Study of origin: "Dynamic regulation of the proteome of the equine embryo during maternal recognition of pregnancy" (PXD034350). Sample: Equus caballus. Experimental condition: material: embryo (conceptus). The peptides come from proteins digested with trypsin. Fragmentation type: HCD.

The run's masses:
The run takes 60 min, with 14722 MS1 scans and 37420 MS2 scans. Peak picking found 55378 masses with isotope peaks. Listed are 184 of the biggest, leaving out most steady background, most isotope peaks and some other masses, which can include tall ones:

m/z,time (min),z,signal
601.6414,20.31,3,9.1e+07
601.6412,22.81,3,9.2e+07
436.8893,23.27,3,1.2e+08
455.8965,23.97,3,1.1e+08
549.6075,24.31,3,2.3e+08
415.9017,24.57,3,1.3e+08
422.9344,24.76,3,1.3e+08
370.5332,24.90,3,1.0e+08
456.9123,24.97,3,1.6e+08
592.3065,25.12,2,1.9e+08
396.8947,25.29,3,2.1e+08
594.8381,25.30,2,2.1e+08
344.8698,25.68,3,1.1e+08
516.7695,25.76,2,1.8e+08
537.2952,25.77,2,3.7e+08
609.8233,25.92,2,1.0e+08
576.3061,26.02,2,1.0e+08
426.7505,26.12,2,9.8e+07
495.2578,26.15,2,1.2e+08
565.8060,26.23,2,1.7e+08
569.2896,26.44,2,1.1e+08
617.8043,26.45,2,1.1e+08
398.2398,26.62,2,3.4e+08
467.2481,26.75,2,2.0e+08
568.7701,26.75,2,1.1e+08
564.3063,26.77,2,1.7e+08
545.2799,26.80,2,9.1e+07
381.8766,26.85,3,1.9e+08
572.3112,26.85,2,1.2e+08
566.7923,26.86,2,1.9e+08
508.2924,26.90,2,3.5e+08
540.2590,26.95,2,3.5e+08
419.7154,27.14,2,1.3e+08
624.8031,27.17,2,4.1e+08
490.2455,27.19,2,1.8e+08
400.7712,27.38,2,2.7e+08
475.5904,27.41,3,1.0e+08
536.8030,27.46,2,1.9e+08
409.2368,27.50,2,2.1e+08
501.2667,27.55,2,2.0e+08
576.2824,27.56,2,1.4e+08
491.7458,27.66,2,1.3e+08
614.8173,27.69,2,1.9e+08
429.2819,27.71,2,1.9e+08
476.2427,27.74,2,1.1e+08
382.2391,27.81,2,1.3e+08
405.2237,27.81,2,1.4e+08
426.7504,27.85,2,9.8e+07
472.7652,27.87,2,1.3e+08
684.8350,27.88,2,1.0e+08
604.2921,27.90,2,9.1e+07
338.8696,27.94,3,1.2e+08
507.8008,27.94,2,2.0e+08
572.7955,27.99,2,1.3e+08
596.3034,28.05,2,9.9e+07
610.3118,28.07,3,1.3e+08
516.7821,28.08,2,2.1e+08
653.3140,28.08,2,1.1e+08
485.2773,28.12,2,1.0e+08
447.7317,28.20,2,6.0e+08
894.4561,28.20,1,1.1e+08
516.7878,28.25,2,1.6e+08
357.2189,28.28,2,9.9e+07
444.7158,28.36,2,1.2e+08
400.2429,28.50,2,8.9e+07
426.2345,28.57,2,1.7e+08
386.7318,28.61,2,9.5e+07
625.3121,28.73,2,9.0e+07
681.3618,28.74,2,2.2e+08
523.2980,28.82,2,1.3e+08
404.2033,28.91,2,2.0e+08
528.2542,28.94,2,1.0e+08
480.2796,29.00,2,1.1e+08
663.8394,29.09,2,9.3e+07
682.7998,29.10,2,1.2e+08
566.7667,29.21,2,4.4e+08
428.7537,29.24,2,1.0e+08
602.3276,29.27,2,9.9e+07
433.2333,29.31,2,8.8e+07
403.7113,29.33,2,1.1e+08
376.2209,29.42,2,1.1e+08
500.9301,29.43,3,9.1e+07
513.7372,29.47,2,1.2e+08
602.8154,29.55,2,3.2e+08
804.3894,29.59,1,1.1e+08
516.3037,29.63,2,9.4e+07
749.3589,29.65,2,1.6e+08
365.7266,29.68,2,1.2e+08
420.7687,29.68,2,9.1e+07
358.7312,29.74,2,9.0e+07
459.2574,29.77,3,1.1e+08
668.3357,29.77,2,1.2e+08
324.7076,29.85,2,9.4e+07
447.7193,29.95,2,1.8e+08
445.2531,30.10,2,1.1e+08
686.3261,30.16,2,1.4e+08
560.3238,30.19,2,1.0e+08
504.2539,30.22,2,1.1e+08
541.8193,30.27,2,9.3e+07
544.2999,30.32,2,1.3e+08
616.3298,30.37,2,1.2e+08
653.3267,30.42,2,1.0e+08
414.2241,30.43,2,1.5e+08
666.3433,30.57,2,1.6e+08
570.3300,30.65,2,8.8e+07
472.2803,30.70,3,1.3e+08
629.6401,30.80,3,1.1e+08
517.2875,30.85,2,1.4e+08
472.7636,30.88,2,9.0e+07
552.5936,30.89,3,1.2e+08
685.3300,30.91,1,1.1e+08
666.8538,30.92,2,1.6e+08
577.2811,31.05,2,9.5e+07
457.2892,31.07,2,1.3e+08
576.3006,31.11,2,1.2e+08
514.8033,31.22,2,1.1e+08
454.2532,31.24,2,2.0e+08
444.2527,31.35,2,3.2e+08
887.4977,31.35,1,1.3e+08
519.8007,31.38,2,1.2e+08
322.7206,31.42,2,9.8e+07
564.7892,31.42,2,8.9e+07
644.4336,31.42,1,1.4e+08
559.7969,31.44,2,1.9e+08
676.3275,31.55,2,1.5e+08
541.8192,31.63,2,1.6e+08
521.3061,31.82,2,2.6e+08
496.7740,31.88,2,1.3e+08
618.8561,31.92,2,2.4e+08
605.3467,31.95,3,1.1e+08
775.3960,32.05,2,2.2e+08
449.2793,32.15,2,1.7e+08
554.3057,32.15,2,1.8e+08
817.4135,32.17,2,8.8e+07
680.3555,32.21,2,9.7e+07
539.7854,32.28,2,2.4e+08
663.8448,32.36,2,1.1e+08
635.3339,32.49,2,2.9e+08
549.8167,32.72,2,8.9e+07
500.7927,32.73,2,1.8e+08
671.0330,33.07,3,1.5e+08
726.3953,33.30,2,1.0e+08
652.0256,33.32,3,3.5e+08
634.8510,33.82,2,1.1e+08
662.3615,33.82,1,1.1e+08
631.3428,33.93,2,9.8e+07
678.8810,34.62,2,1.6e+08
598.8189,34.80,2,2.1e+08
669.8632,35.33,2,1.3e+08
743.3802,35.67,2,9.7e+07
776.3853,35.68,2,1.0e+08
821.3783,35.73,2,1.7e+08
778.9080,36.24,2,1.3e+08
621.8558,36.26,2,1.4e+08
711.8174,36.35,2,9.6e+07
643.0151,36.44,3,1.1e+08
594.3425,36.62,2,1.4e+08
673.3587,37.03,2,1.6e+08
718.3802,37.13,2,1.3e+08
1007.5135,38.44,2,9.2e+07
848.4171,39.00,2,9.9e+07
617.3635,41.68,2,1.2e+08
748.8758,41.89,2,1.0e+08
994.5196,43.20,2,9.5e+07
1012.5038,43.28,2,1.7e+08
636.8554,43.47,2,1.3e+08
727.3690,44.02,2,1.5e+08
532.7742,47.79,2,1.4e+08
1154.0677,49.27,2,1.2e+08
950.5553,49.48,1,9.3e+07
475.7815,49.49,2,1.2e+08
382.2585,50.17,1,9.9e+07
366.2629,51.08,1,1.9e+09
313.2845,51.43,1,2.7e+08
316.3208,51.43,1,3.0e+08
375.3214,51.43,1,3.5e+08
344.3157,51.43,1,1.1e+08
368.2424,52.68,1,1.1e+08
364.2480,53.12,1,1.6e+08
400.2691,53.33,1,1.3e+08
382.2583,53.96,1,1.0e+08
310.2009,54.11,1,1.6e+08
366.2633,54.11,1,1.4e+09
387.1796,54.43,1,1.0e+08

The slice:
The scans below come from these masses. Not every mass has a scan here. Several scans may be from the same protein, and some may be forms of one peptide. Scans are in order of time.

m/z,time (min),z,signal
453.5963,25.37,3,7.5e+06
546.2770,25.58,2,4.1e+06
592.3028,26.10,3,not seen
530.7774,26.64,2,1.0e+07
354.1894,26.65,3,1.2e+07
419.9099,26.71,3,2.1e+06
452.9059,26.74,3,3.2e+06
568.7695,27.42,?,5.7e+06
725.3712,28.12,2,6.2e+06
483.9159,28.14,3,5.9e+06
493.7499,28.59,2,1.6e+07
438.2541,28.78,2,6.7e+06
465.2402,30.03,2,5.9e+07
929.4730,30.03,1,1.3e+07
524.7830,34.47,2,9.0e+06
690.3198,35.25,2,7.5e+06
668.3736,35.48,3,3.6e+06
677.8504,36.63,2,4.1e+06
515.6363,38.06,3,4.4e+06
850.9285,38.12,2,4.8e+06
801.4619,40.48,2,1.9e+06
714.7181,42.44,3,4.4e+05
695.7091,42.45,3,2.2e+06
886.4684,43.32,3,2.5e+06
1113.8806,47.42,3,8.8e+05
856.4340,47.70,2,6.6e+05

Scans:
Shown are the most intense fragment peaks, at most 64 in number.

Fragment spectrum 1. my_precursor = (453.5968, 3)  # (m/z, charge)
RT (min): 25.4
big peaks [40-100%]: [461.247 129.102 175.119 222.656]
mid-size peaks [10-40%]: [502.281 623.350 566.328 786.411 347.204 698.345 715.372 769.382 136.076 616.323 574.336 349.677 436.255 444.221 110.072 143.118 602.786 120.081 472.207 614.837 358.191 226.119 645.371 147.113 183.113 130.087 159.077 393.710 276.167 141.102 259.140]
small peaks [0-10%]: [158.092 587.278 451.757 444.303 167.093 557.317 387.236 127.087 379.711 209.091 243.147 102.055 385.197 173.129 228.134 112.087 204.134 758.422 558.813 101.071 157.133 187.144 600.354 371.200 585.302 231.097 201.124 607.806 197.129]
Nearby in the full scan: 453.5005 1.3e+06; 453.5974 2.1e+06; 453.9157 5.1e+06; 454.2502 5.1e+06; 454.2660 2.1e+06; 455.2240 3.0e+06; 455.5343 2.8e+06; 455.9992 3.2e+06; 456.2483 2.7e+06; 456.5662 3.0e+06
Peak labels: no ion series assigned
Sequence: no reliable match

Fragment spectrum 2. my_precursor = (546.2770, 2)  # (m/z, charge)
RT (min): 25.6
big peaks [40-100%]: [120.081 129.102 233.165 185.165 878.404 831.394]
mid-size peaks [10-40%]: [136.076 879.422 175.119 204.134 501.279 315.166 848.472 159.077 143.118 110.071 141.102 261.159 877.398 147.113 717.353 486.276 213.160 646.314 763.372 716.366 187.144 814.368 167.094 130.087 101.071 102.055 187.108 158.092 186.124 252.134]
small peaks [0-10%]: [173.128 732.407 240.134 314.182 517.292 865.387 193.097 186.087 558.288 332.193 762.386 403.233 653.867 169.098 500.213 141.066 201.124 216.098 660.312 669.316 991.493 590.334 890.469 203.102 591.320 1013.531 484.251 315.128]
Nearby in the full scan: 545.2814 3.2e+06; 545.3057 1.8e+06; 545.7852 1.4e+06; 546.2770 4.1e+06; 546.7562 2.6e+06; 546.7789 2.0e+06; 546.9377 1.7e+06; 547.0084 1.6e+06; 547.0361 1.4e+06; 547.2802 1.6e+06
Peak labels: no ion series assigned
Sequence: no reliable match

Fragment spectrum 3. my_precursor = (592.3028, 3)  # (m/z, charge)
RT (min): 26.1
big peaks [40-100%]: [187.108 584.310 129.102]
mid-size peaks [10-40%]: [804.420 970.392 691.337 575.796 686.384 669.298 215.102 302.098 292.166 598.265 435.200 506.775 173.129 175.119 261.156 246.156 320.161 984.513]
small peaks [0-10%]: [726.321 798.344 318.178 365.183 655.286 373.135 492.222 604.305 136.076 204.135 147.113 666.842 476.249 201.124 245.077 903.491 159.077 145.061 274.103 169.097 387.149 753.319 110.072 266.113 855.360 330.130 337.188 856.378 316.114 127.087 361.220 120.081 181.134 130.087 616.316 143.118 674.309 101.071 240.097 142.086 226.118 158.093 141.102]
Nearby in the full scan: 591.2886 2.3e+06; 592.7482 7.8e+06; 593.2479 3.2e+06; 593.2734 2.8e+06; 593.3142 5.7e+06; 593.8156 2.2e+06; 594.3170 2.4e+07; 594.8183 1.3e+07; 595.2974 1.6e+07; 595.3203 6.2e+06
Peak labels:
y1: 175.119
y3: 361.220
y4: 476.249
y6: 686.384
y12^2+: 616.316
y13^2+: 666.842
y1-17: 158.093
b2-17: 240.097
b9-18: 856.378
a1: 101.071
Sequence: QQSVTGSADSKPIDVSR - high
Protein: Aminoacyl tRNA synthetase complex interacting multifunctional protein 1 (AIMP1, A0A9L0SAW2)

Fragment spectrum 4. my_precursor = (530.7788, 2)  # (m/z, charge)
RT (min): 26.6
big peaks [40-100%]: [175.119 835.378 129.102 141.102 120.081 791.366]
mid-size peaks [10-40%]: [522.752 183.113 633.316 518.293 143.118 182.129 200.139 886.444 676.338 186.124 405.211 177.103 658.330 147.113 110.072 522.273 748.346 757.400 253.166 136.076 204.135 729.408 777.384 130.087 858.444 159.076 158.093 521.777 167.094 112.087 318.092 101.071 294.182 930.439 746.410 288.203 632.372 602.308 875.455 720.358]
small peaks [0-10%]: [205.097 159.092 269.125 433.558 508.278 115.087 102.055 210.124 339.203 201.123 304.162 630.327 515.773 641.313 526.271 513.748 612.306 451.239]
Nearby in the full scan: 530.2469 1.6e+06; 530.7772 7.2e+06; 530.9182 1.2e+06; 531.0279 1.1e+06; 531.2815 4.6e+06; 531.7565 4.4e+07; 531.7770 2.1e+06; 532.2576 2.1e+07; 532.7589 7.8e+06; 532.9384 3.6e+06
Peak labels:
y1: 175.119
y2: 304.162
y5: 676.338
y6: 791.366
b5: 658.330
b6: 757.400
b7: 886.444
y1-17: 158.093
y7-17: 930.439
b2-17: 253.166
a6: 729.408
a7: 858.444
prec-18^2+: 521.777
prec-17^2+: 522.273
immonium E: 102.055
immonium R-17: 112.087
immonium W: 159.092
Sequence: LRDSWVER - very high
Protein: Lanosterol 14-alpha demethylase (CYP51A1, A0A3Q2I212)

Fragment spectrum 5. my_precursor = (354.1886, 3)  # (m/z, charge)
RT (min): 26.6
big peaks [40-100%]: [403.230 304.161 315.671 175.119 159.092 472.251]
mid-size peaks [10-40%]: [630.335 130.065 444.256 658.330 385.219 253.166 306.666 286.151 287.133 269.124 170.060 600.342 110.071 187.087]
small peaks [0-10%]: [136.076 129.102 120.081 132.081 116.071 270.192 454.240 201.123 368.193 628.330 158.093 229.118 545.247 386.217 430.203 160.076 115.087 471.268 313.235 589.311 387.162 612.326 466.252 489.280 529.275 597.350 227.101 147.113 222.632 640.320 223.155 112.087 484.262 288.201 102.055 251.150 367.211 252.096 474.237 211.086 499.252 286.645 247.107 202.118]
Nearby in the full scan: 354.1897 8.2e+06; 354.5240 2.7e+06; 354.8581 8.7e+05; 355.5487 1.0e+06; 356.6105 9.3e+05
The same neutral mass as scan 4, in a different charge state and at about the same time. Recurring here: that scan's b5, y1 and y2.
Peak labels:
y1: 175.119
y2: 304.161
y3: 403.230
y3^2+: 202.118
y4: 589.311
y7^2+: 474.237
b2: 270.192
b3: 385.219
b4: 472.251
b5: 658.330
y1-17: 158.093
y2-18: 286.151
y2-17: 287.133
y4-17^2+: 286.645
b2-17: 253.166
b3-18: 367.211
b3-17: 368.193
b4-18: 454.240
b5-18: 640.320
a4: 444.256
a5: 630.335
internal VE-28: 201.123
internal VE: 229.118
internal RDSW: 545.247
immonium E: 102.055
immonium R-17: 112.087
immonium W: 159.092
Sequence: LRDSWVER - very high
Protein: Lanosterol 14-alpha demethylase (CYP51A1, A0A3Q2I212)

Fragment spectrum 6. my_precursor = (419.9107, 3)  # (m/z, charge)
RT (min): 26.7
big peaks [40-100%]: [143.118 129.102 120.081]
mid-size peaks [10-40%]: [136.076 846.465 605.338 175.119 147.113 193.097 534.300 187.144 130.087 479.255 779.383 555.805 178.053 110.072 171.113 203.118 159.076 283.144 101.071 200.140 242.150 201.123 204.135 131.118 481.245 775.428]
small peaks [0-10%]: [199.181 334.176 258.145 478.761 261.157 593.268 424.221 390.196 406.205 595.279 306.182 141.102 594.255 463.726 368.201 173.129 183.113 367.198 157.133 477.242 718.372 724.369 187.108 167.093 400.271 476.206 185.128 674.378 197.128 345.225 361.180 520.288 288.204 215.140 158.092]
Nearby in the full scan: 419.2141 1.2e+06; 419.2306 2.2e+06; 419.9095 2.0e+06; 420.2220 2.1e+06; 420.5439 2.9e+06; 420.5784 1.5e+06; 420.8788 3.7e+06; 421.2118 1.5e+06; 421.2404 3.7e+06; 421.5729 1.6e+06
Peak labels:
y1: 147.113
y5: 674.378
y6: 775.428
y7: 846.465
b2: 171.113
y1-18: 129.102
y1-17: 130.087
y2-18: 258.145
y8-18^2+: 478.761
y8-17^2+: 479.255
a2: 143.118
immonium Q: 101.071
Sequence: AVLQATLREEK - very high
Protein: Aminoacyl tRNA synthetase complex interacting multifunctional protein 1 (AIMP1, A0A9L0SAW2)

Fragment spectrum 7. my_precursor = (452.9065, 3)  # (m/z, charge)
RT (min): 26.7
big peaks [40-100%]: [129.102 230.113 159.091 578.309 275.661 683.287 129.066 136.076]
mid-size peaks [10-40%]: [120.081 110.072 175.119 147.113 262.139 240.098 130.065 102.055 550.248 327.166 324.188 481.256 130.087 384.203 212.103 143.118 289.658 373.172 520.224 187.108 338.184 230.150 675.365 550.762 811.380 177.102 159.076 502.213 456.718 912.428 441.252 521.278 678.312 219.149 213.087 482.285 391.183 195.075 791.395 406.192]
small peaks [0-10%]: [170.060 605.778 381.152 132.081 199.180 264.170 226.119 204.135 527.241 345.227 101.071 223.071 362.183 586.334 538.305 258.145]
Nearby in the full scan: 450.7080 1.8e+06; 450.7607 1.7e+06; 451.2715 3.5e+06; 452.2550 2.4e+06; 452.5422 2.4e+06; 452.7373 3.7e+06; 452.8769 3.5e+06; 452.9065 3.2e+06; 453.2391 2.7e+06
Peak labels: no ion series assigned
Sequence: no peptide assigned

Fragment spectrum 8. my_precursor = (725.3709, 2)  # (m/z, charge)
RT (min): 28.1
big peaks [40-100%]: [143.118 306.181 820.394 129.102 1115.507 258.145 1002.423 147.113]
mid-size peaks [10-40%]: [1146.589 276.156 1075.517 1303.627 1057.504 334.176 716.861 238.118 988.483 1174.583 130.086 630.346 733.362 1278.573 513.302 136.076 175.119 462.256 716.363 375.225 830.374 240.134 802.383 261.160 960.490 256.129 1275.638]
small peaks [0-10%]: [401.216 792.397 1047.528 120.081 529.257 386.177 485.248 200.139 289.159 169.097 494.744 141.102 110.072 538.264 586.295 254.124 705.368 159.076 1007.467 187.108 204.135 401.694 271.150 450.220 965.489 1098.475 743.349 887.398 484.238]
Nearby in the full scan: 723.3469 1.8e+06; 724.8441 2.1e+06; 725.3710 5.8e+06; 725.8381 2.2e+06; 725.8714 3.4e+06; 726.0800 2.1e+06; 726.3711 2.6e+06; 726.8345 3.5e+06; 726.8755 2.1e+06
Peak labels:
y1: 147.113
y2: 276.156
y3: 375.225
y4: 462.256
y6: 630.346
y9: 965.489
b2: 271.150
b3: 386.177
b4: 485.248
b5: 586.295
b6: 733.362
b7: 820.394
b9: 988.483
b9^2+: 494.744
b10: 1075.517
b10^2+: 538.264
b11: 1174.583
b12: 1303.627
y1-18: 129.102
y1-17: 130.086
y2-18: 258.145
y10-17: 1047.528
b2-17: 254.124
b7-18: 802.383
b7-18^2+: 401.694
b8-18^2+: 450.220
b10-18: 1057.504
b10-18^2+: 529.257
a6: 705.368
a7: 792.397
a9: 960.490
a11: 1146.589
a12: 1275.638
prec-18^2+: 716.363
prec-17^2+: 716.861
internal PA-28: 141.102
internal AS: 159.076
internal PA: 169.097
internal SV: 187.108
internal SPA-18: 238.118
internal SPA: 256.129
internal PASVE: 484.238
immonium F: 120.081
Sequence: NRDVTFSPASVEK - very high
Protein: Mesencephalic astrocyte derived neurotrophic factor (MANF, F6U999)

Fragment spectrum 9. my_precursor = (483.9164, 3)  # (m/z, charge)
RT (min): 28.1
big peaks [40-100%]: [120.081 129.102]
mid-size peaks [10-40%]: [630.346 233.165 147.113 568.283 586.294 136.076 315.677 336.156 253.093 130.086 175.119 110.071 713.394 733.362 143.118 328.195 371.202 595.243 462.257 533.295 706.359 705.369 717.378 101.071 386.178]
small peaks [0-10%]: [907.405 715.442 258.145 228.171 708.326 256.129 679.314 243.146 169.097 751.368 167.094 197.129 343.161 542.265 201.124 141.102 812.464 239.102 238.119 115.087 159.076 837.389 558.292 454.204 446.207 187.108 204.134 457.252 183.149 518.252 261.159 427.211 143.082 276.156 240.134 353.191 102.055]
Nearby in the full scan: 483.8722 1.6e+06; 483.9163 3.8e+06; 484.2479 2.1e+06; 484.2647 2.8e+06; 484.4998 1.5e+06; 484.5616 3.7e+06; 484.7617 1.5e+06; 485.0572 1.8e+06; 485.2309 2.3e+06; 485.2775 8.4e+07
The same neutral mass as scan 8, in a different charge state and at about the same time. The peaks in common include scan 8's b3, b5, b6, y1, y2, y4 and y6.
Peak labels:
y1: 147.113
y2: 276.156
y4: 462.257
y5: 533.295
y6: 630.346
y6^2+: 315.677
y7: 717.378
b3: 386.178
b5: 586.294
b6: 733.362
y1-18: 129.102
y1-17: 130.086
y2-18: 258.145
b5-18: 568.283
a6: 705.369
internal SPA-18: 238.119
internal SPA: 256.129
internal TFS: 336.156
internal SPAS: 343.161
internal RDV: 371.202
immonium E: 102.055
immonium F: 120.081
Sequence: NRDVTFSPASVEK - very high
Protein: Mesencephalic astrocyte derived neurotrophic factor (MANF, F6U999)

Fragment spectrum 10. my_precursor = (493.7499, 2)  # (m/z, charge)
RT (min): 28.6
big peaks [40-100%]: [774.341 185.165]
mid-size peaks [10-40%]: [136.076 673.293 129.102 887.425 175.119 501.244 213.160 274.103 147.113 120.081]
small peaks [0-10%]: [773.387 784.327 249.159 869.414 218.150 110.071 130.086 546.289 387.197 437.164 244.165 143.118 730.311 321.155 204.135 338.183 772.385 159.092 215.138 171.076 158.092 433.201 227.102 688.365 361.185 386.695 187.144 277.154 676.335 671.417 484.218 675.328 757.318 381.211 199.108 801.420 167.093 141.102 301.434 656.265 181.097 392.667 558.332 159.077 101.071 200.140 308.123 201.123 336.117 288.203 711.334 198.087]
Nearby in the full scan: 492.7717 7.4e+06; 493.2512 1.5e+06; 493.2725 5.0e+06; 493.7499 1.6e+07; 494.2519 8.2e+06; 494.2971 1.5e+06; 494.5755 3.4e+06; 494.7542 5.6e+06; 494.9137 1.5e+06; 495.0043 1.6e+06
Peak labels:
y1: 175.119
y2: 338.183
y3: 501.244
y4: 673.293
y5: 774.341
y6: 887.425
b2: 213.160
y1-17: 158.092
y2-17: 321.155
y3-17: 484.218
y4-17: 656.265
y5-17: 757.318
y6-18: 869.414
a2: 185.165
internal LT-28: 187.144
internal LT: 215.138
internal TD(cam): 274.103
internal D(cam)Y-28: 308.123
internal D(cam)Y: 336.117
internal TD(cam)Y: 437.164
immonium Y: 136.076
Sequence: VLTD(cam)YYR - high
Protein: 3'-phosphoadenosine 5'-phosphosulfate synthase 2 (PAPSS2, A0A3Q2HJZ9)

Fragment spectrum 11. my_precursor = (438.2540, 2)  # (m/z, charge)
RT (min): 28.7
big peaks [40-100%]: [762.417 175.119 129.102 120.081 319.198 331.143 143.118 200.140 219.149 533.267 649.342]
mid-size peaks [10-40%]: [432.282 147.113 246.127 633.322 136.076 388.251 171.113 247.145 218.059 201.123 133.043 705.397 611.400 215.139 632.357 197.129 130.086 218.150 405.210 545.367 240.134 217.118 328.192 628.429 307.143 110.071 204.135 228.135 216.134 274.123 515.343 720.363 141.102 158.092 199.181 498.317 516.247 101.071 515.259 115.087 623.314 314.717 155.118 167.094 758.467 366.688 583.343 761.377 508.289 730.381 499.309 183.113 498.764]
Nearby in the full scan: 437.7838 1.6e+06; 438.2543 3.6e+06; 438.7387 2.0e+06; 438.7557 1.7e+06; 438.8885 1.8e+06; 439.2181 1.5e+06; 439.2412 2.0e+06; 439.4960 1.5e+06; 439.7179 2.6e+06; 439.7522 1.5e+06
Peak labels:
y1: 147.113
y2: 218.150
y3: 319.198
y4: 432.282
y5: 545.367
y6: 705.397
y7: 762.417
b2: 171.113
b3: 331.143
y1-18: 129.102
y1-17: 130.086
y2-18: 200.140
y2-17: 201.123
a2: 143.118
immonium C(cam): 133.043
Sequence: IGC(cam)IITAK - very high
Protein: Aminoacyl tRNA synthetase complex interacting multifunctional protein 1 (AIMP1, A0A9L0SAW2)

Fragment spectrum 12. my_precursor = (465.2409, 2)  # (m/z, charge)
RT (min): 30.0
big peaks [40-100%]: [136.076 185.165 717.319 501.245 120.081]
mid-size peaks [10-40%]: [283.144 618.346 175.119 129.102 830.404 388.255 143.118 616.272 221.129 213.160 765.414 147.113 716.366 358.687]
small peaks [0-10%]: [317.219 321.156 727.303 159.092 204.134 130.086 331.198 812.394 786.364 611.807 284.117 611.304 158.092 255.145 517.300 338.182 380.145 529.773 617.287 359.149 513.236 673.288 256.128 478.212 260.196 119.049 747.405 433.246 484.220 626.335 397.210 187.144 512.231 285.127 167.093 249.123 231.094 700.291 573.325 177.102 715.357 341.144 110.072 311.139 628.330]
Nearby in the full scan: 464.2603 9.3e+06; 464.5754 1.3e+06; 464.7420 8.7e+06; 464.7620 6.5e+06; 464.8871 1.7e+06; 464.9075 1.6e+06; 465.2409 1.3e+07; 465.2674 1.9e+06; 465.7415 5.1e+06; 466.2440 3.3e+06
Against scan 10, this peptide measures about 57.02 Da lighter. Shared peaks include that scan's b2, y1, y2 and y3. Moved by the same mass: scan 10's y4 to 616.272, y5 to 717.319, y6 to 830.404.
Peak labels:
y1: 175.119
y2: 338.182
y3: 501.245
y4: 616.272
y5: 717.319
y6: 830.404
b2: 213.160
y1-17: 158.092
y2-17: 321.156
y3-17: 484.220
y5-17: 700.291
y6-18: 812.394
a2: 185.165
internal TDY: 380.145
immonium Y: 136.076
Sequence: VLTDYYR - very high
Protein: 3'-phosphoadenosine 5'-phosphosulfate synthase 2 (PAPSS2, A0A3Q2HJZ9)

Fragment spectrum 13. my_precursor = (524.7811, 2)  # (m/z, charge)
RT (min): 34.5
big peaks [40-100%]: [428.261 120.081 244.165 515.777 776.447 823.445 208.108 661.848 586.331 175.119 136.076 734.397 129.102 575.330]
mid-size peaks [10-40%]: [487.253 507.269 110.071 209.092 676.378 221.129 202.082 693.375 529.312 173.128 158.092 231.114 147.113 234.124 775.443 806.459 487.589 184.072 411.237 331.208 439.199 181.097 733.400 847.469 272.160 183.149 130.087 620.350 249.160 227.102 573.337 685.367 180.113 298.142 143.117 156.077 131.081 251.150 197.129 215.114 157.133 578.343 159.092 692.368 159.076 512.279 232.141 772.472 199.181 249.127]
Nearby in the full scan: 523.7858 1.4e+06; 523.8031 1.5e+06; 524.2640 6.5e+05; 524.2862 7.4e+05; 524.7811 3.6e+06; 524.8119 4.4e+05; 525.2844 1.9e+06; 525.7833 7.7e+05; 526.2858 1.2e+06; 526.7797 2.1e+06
Peak labels:
y1: 175.119
y4: 507.269
y5: 620.350
y6: 734.397
y7: 847.469
b2: 202.082
y1-17: 158.092
b2-18: 184.072
prec-18^2+: 515.777
immonium F: 120.081
Sequence: (cam)-SGLNIANFR - low
Protein: Lanosterol 14-alpha demethylase (CYP51A1, A0A3Q2I212), if the peptide is right

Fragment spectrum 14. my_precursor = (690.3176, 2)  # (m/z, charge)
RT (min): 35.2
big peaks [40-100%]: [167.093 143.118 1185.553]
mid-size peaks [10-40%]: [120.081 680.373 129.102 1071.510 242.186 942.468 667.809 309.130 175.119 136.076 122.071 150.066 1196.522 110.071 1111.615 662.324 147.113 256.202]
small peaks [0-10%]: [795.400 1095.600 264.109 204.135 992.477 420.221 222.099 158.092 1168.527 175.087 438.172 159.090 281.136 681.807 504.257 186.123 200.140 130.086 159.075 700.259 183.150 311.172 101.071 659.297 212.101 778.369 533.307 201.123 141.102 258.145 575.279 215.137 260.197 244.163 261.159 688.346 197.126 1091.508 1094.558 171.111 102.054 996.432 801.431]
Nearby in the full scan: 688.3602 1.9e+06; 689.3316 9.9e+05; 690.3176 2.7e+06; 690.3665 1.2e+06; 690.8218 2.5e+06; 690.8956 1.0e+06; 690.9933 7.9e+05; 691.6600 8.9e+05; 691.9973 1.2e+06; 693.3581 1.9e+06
Peak labels:
y1: 175.119
y4: 420.221
y5: 533.307
y6: 680.373
y7: 795.400
y8: 942.468
y9: 1071.510
y10: 1185.553
b2: 309.130
b3: 438.172
y1-17: 158.092
y7-17: 778.369
y10-17: 1168.527
a1: 167.093
a2: 281.136
prec-17^2+: 681.807
internal GT: 159.075
internal IS: 201.123
internal ISG: 258.145
internal FI: 261.159
immonium E: 102.054
immonium H: 110.071
immonium F: 120.081
Sequence: (cam)-HNEFDFISGTR - low; alternatively H(cam)NEFDFISGTR - very low
These differ only in where the modification sits.
Protein: 3'-phosphoadenosine 5'-phosphosulfate synthase 2 (PAPSS2, A0A3Q2HJZ9)

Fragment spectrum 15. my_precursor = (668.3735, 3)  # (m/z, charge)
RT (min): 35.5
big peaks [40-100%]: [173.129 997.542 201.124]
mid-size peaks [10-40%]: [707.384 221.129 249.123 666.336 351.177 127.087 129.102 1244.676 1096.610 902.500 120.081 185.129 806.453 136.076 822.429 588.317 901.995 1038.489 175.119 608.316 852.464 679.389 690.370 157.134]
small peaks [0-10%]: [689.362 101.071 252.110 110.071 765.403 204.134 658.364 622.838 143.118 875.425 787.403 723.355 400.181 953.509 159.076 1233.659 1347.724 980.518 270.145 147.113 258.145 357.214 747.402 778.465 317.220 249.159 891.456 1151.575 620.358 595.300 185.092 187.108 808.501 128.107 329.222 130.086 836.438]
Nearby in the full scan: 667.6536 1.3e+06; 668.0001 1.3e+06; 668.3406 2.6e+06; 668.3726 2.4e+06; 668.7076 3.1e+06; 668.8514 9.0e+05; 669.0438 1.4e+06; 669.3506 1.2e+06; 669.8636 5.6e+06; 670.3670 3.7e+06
Peak labels:
y1: 175.119
y5: 658.364
y6: 787.403
y8: 997.542
y9: 1096.610
y11: 1347.724
y15^2+: 852.464
y16^2+: 901.995
b2: 201.124
y8-17: 980.518
a2: 173.129
internal VS: 187.108
internal NH: 252.110
internal SGL: 258.145
internal VNH: 351.177
internal VSGL: 357.214
immonium Q: 101.071
immonium H: 110.071
y16^2+ iso1: 902.500
Sequence: TVVSGLVNHVPLEQLQNR - very high
Protein: Aminoacyl tRNA synthetase complex interacting multifunctional protein 1 (AIMP1, A0A9L0SAW2)

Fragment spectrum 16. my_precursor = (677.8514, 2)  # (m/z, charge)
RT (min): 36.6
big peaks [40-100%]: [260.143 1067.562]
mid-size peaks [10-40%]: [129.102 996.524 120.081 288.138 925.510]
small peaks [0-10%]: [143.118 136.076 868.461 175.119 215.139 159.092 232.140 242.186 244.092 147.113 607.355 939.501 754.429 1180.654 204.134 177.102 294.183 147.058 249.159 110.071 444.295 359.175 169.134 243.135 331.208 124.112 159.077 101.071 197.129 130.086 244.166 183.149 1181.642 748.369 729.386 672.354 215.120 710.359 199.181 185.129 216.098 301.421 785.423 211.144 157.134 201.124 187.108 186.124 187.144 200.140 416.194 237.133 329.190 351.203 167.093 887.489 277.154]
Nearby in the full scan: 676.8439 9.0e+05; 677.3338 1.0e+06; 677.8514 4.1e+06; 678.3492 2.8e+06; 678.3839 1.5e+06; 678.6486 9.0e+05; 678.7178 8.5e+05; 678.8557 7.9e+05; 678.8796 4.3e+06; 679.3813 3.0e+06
Peak labels:
y1: 175.119
y2: 232.140
y3: 331.208
y4: 444.295
y5: 607.355
y6: 754.429
y7: 868.461
y8: 939.501
y9: 996.524
y10: 1067.562
y11: 1180.654
b2: 288.138
b3: 359.175
b4: 416.194
a1: 147.058
a2: 260.143
internal IA-28: 157.134
internal IA: 185.129
internal YI-28: 249.159
internal YI: 277.154
immonium F: 120.081
immonium Y: 136.076
Sequence: (carb)-MIAGANFYIVGR - high
Protein: 3'-phosphoadenosine 5'-phosphosulfate synthase 2 (PAPSS2, A0A3Q2HJZ9)

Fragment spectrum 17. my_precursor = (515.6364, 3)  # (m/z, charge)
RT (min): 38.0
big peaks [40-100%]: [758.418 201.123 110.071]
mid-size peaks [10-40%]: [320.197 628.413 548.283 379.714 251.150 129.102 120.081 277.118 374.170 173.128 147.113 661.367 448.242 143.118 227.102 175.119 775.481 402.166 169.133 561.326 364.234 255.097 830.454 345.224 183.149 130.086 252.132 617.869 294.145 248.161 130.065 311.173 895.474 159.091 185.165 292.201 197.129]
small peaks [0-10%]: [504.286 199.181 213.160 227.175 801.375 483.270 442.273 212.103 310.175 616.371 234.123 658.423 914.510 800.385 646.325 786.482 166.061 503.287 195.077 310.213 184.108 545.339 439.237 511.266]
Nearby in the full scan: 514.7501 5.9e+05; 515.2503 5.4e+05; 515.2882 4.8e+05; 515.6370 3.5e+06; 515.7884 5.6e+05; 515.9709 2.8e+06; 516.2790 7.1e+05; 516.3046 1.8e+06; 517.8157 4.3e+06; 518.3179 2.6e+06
Peak labels:
y1: 147.113
y2: 248.161
y5: 548.283
y6: 661.367
y7: 758.418
y7^2+: 379.714
y8: 895.474
y8^2+: 448.242
y10^2+: 561.326
y11^2+: 617.869
b2: 212.103
b3: 311.173
y1-18: 129.102
y1-17: 130.086
y8-18^2+: 439.237
b2-17: 195.077
b3-17: 294.145
a2: 184.108
internal PVL: 310.213
internal LLH: 364.234
internal PLGGW: 511.266
immonium H: 110.071
immonium W: 159.091
Sequence: NPVLLLHPLGGWTK - very high
Protein: 3'-phosphoadenosine 5'-phosphosulfate synthase 2 (PAPSS2, A0A3Q2HJZ9)
Likely interfering peptide: FPQLLSGIR (2+, m/z 515.81): y1 175.119, y3 345.224, y5 545.339, y6 658.423, y7 786.482

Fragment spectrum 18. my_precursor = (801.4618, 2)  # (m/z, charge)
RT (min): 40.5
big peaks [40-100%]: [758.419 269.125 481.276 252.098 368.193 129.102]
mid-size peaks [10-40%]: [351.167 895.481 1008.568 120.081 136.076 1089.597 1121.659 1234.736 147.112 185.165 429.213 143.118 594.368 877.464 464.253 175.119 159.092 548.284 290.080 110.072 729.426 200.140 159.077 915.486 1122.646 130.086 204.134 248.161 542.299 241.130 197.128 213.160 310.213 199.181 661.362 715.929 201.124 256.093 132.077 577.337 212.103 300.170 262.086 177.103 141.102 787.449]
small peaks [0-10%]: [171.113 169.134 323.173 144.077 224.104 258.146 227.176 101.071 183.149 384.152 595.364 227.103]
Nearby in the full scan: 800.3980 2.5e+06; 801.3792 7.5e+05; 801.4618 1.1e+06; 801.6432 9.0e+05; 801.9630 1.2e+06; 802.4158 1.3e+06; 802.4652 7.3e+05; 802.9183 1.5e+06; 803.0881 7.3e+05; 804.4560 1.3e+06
Against scan 17, the neutral mass is about 57.02 Da heavier. The peaks in common include scan 17's y1, y2, y5, y6, y7 and y8. Shifted by that mass: scan 17's b2 to 269.125, b3 to 368.193.
Peak labels:
y1: 147.112
y2: 248.161
y5: 548.284
y6: 661.362
y7: 758.419
y8: 895.481
y9: 1008.568
y10: 1121.659
y11: 1234.736
y13^2+: 715.929
b2: 269.125
b3: 368.193
b4: 481.276
b5: 594.368
y1-18: 129.102
y1-17: 130.086
y8-18: 877.464
b2-17: 252.098
b3-17: 351.167
b4-17: 464.253
b5-17: 577.337
a1: 144.077
a2: 241.130
internal LG-28: 143.118
internal PV-28: 169.134
internal LG: 171.113
internal VL-28: 185.165
internal PV: 197.128
internal LL-28: 199.181
internal VL: 213.160
internal LL: 227.176
internal PVL: 310.213
immonium H: 110.072
immonium W: 159.092
Sequence: (cam)-NPVLLLHPLGGWTK - moderate
Protein: 3'-phosphoadenosine 5'-phosphosulfate synthase 2 (PAPSS2, A0A3Q2HJZ9), if the peptide is right

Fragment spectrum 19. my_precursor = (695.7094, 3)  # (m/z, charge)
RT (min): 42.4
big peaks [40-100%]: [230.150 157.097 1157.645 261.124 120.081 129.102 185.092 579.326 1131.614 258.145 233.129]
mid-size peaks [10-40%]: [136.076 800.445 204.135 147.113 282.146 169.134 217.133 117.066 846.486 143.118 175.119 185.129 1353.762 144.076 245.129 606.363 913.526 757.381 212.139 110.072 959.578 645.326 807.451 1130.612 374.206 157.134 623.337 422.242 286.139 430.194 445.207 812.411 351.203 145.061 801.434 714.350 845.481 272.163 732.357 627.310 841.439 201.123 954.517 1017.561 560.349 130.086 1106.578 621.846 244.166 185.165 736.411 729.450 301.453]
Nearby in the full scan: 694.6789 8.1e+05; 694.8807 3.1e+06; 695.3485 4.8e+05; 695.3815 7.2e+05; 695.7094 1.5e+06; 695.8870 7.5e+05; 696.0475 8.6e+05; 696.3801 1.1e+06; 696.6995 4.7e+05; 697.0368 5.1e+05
Peak labels:
y1: 147.113
y2: 204.135
y3: 351.203
y4: 422.242
y6: 606.363
y8: 800.445
y9: 913.526
y11: 1157.645
y11^2+: 579.326
y13: 1353.762
b2: 185.092
b3: 282.146
b4: 445.207
b6: 645.326
b7: 732.357
y1-18: 129.102
y1-17: 130.086
b6-18: 627.310
b7-18: 714.350
a2: 157.097
internal AI-28: 157.134
internal AI: 185.129
internal IS: 201.123
internal PF-28: 217.133
internal PY-28: 233.129
internal PF: 245.129
internal PY: 261.124
internal PYI: 374.206
immonium H: 110.072
immonium F: 120.081
immonium Y: 136.076
Sequence: SPPYISSPVPFLGHAIAFGK - very high
Protein: Lanosterol 14-alpha demethylase (CYP51A1, A0A3Q2I212)

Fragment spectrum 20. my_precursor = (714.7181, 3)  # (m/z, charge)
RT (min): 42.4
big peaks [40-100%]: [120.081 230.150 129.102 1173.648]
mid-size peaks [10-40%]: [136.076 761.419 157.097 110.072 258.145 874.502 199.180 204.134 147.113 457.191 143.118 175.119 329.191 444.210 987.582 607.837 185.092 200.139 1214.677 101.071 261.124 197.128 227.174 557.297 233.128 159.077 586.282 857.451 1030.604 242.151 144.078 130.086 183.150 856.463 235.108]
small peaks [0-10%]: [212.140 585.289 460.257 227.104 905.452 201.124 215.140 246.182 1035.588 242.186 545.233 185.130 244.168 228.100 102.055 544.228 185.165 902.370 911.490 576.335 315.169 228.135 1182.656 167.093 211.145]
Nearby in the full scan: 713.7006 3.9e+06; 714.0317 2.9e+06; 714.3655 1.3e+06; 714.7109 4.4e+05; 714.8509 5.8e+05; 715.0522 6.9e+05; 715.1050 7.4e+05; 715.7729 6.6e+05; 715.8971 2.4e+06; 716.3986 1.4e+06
Peak labels:
y1: 147.113
y2: 204.134
y11: 1214.677
y11^2+: 607.837
b2: 185.092
y1-18: 129.102
y1-17: 130.086
a2: 157.097
immonium H: 110.072
immonium F: 120.081
immonium Y: 136.076
Sequence: SPPYISSPVPFLGH(cam)AIAFGK - very low
Protein: Lanosterol 14-alpha demethylase (CYP51A1, A0A3Q2I212), if the peptide is right

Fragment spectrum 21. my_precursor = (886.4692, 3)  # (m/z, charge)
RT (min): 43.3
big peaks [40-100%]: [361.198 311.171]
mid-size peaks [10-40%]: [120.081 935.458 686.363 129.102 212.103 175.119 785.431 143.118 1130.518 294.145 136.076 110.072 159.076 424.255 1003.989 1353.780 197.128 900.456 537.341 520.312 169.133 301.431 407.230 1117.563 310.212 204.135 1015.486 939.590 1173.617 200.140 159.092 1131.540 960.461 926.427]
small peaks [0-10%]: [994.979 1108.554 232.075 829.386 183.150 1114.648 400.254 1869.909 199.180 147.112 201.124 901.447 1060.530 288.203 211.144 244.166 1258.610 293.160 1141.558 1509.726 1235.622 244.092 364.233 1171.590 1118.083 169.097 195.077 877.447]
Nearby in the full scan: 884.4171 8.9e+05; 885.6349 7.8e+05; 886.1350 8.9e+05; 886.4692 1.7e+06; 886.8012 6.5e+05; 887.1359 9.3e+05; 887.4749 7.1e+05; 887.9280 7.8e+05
Peak labels:
y1: 175.119
y2: 361.198
y5: 686.363
y6: 785.431
y7: 900.456
y8: 1015.486
y9: 1130.518
y10: 1258.610
y16: 1869.909
y16^2+: 935.458
y17^2+: 1003.989
y18^2+: 1060.530
y20^2+: 1173.617
b2: 212.103
b3: 311.171
b4: 424.255
b5: 537.341
y17-18^2+: 994.979
y19-17^2+: 1108.554
b2-17: 195.077
b3-18: 293.160
b3-17: 294.145
b4-17: 407.230
b5-17: 520.312
internal PV-28: 169.133
internal PL-28: 183.150
internal PV: 197.128
internal PL: 211.144
internal PVL: 310.212
internal LLH: 364.233
immonium H: 110.072
immonium W: 159.092
Sequence: NPVLLLHPLGGWTKDDDVPLDWR isolated at M+1 - very high
Protein: 3'-phosphoadenosine 5'-phosphosulfate synthase 2 (PAPSS2, A0A3Q2HJZ9)

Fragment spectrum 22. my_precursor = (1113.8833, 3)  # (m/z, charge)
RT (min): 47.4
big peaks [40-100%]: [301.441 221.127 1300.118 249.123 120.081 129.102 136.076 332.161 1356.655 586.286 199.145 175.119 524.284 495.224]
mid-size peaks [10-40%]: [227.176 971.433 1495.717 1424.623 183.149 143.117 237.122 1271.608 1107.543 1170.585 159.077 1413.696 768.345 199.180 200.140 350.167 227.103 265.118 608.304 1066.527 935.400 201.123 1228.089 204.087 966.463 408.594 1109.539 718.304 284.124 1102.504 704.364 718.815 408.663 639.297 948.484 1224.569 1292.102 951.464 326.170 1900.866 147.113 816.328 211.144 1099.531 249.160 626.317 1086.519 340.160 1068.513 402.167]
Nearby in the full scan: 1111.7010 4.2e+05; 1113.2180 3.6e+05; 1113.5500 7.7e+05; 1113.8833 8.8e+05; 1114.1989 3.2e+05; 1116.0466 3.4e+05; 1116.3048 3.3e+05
Peak labels:
y1: 175.119
y4: 524.284
y5: 639.297
y6: 768.345
y9: 1066.527
y12: 1424.623
y16: 1900.866
y19^2+: 1099.531
y21^2+: 1170.585
y22^2+: 1228.089
y23^2+: 1271.608
y24^2+: 1300.118
y25^2+: 1356.655
b2: 249.123
b3: 350.167
b5: 626.317
b3-18: 332.161
b4-18: 495.224
b5-18: 608.304
b18-18^2+: 948.484
a2: 221.127
prec-17^3+: 1107.543
internal LL-28: 199.180
internal LL: 227.176
internal TY-28: 237.122
internal TY: 265.118
immonium F: 120.081
immonium Y: 136.076
Sequence: TFTYLLGSDAAALLFNSKNEDLNAEDVYSR isolated at M+2 - very high
Protein: Lanosterol 14-alpha demethylase (CYP51A1, A0A3Q2I212)

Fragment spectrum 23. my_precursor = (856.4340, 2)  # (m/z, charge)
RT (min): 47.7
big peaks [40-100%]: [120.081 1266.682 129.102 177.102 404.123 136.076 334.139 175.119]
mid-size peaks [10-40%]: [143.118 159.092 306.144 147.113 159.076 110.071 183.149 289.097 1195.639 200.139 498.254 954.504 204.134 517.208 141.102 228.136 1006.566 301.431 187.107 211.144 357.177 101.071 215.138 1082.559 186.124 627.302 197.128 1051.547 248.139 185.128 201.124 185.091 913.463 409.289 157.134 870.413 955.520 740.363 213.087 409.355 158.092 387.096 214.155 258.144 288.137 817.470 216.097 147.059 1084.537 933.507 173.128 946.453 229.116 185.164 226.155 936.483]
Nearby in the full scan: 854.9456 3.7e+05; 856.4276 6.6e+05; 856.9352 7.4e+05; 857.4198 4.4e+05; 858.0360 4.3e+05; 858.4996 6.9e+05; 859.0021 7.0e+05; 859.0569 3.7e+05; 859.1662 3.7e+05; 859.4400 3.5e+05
Peak labels:
y1: 147.113
y4: 498.254
y5: 627.302
y8: 954.504
y9: 1082.559
y10: 1195.639
b2: 289.097
b3: 404.123
b4: 517.208
y1-18: 129.102
b3-17: 387.096
a1: 147.059
immonium Q: 101.071
immonium Y: 136.076
Sequence: (carb)-MNDILQTLLESTYK - high
Protein: Lanosterol 14-alpha demethylase (CYP51A1, A0A3Q2I212)

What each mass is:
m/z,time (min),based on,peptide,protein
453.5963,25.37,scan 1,not assigned,-
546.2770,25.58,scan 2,not assigned,-
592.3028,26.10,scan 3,QQSVTGSADSKPIDVSR,AIMP1
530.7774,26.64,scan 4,LRDSWVER,CYP51A1
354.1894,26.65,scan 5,LRDSWVER,CYP51A1
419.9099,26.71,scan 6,AVLQATLREEK,AIMP1
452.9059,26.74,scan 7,not assigned,-
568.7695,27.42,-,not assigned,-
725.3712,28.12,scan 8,NRDVTFSPASVEK,MANF
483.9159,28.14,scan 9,NRDVTFSPASVEK,MANF
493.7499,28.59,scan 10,VLTD(cam)YYR,PAPSS2
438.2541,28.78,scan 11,IGC(cam)IITAK,AIMP1
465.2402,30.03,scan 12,VLTDYYR,PAPSS2
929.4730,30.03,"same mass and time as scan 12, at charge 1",VLTDYYR,PAPSS2
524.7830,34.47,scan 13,(cam)-SGLNIANFR (uncertain),"CYP51A1, if the peptide is right"
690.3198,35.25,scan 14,(cam)-HNEFDFISGTR (site uncertain),PAPSS2
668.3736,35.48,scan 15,TVVSGLVNHVPLEQLQNR,AIMP1
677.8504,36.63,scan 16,(carb)-MIAGANFYIVGR,PAPSS2
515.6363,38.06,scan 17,NPVLLLHPLGGWTK,PAPSS2
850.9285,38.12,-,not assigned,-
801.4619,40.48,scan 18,(cam)-NPVLLLHPLGGWTK (uncertain),"PAPSS2, if the peptide is right"
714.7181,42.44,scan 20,SPPYISSPVPFLGH(cam)AIAFGK (only a guess),"CYP51A1, if the peptide is right"
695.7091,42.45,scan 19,SPPYISSPVPFLGHAIAFGK,CYP51A1
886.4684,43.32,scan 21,NPVLLLHPLGGWTKDDDVPLDWR isolated at M+1,PAPSS2
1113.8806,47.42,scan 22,TFTYLLGSDAAALLFNSKNEDLNAEDVYSR isolated at M+2,CYP51A1
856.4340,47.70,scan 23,(carb)-MNDILQTLLESTYK,CYP51A1

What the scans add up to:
- Scans 3, 6, 11 and 15: 4 peptides of Aminoacyl tRNA synthetase complex interacting multifunctional protein 1 (AIMP1, A0A9L0SAW2). These scans cover residues 45-55, 190-206, 211-218 and 240-257 of its 351 residues.
- Scans 4, 5, 19, 22 and 23: 4 peptides of Lanosterol 14-alpha demethylase (CYP51A1, A0A3Q2I212). These scans cover residues 136-155, 180-209, 354-367 and 487-494 of its 579 residues. Scans 13 and 20 may belong here too.
- Scans 10, 12, 14, 16, 17 and 21: 5 peptides of 3'-phosphoadenosine 5'-phosphosulfate synthase 2 (PAPSS2, A0A3Q2HJZ9). These scans cover residues 441-463, 506-517, 575-585 and 608-614 of its 620 residues. Scan 18 may belong here too.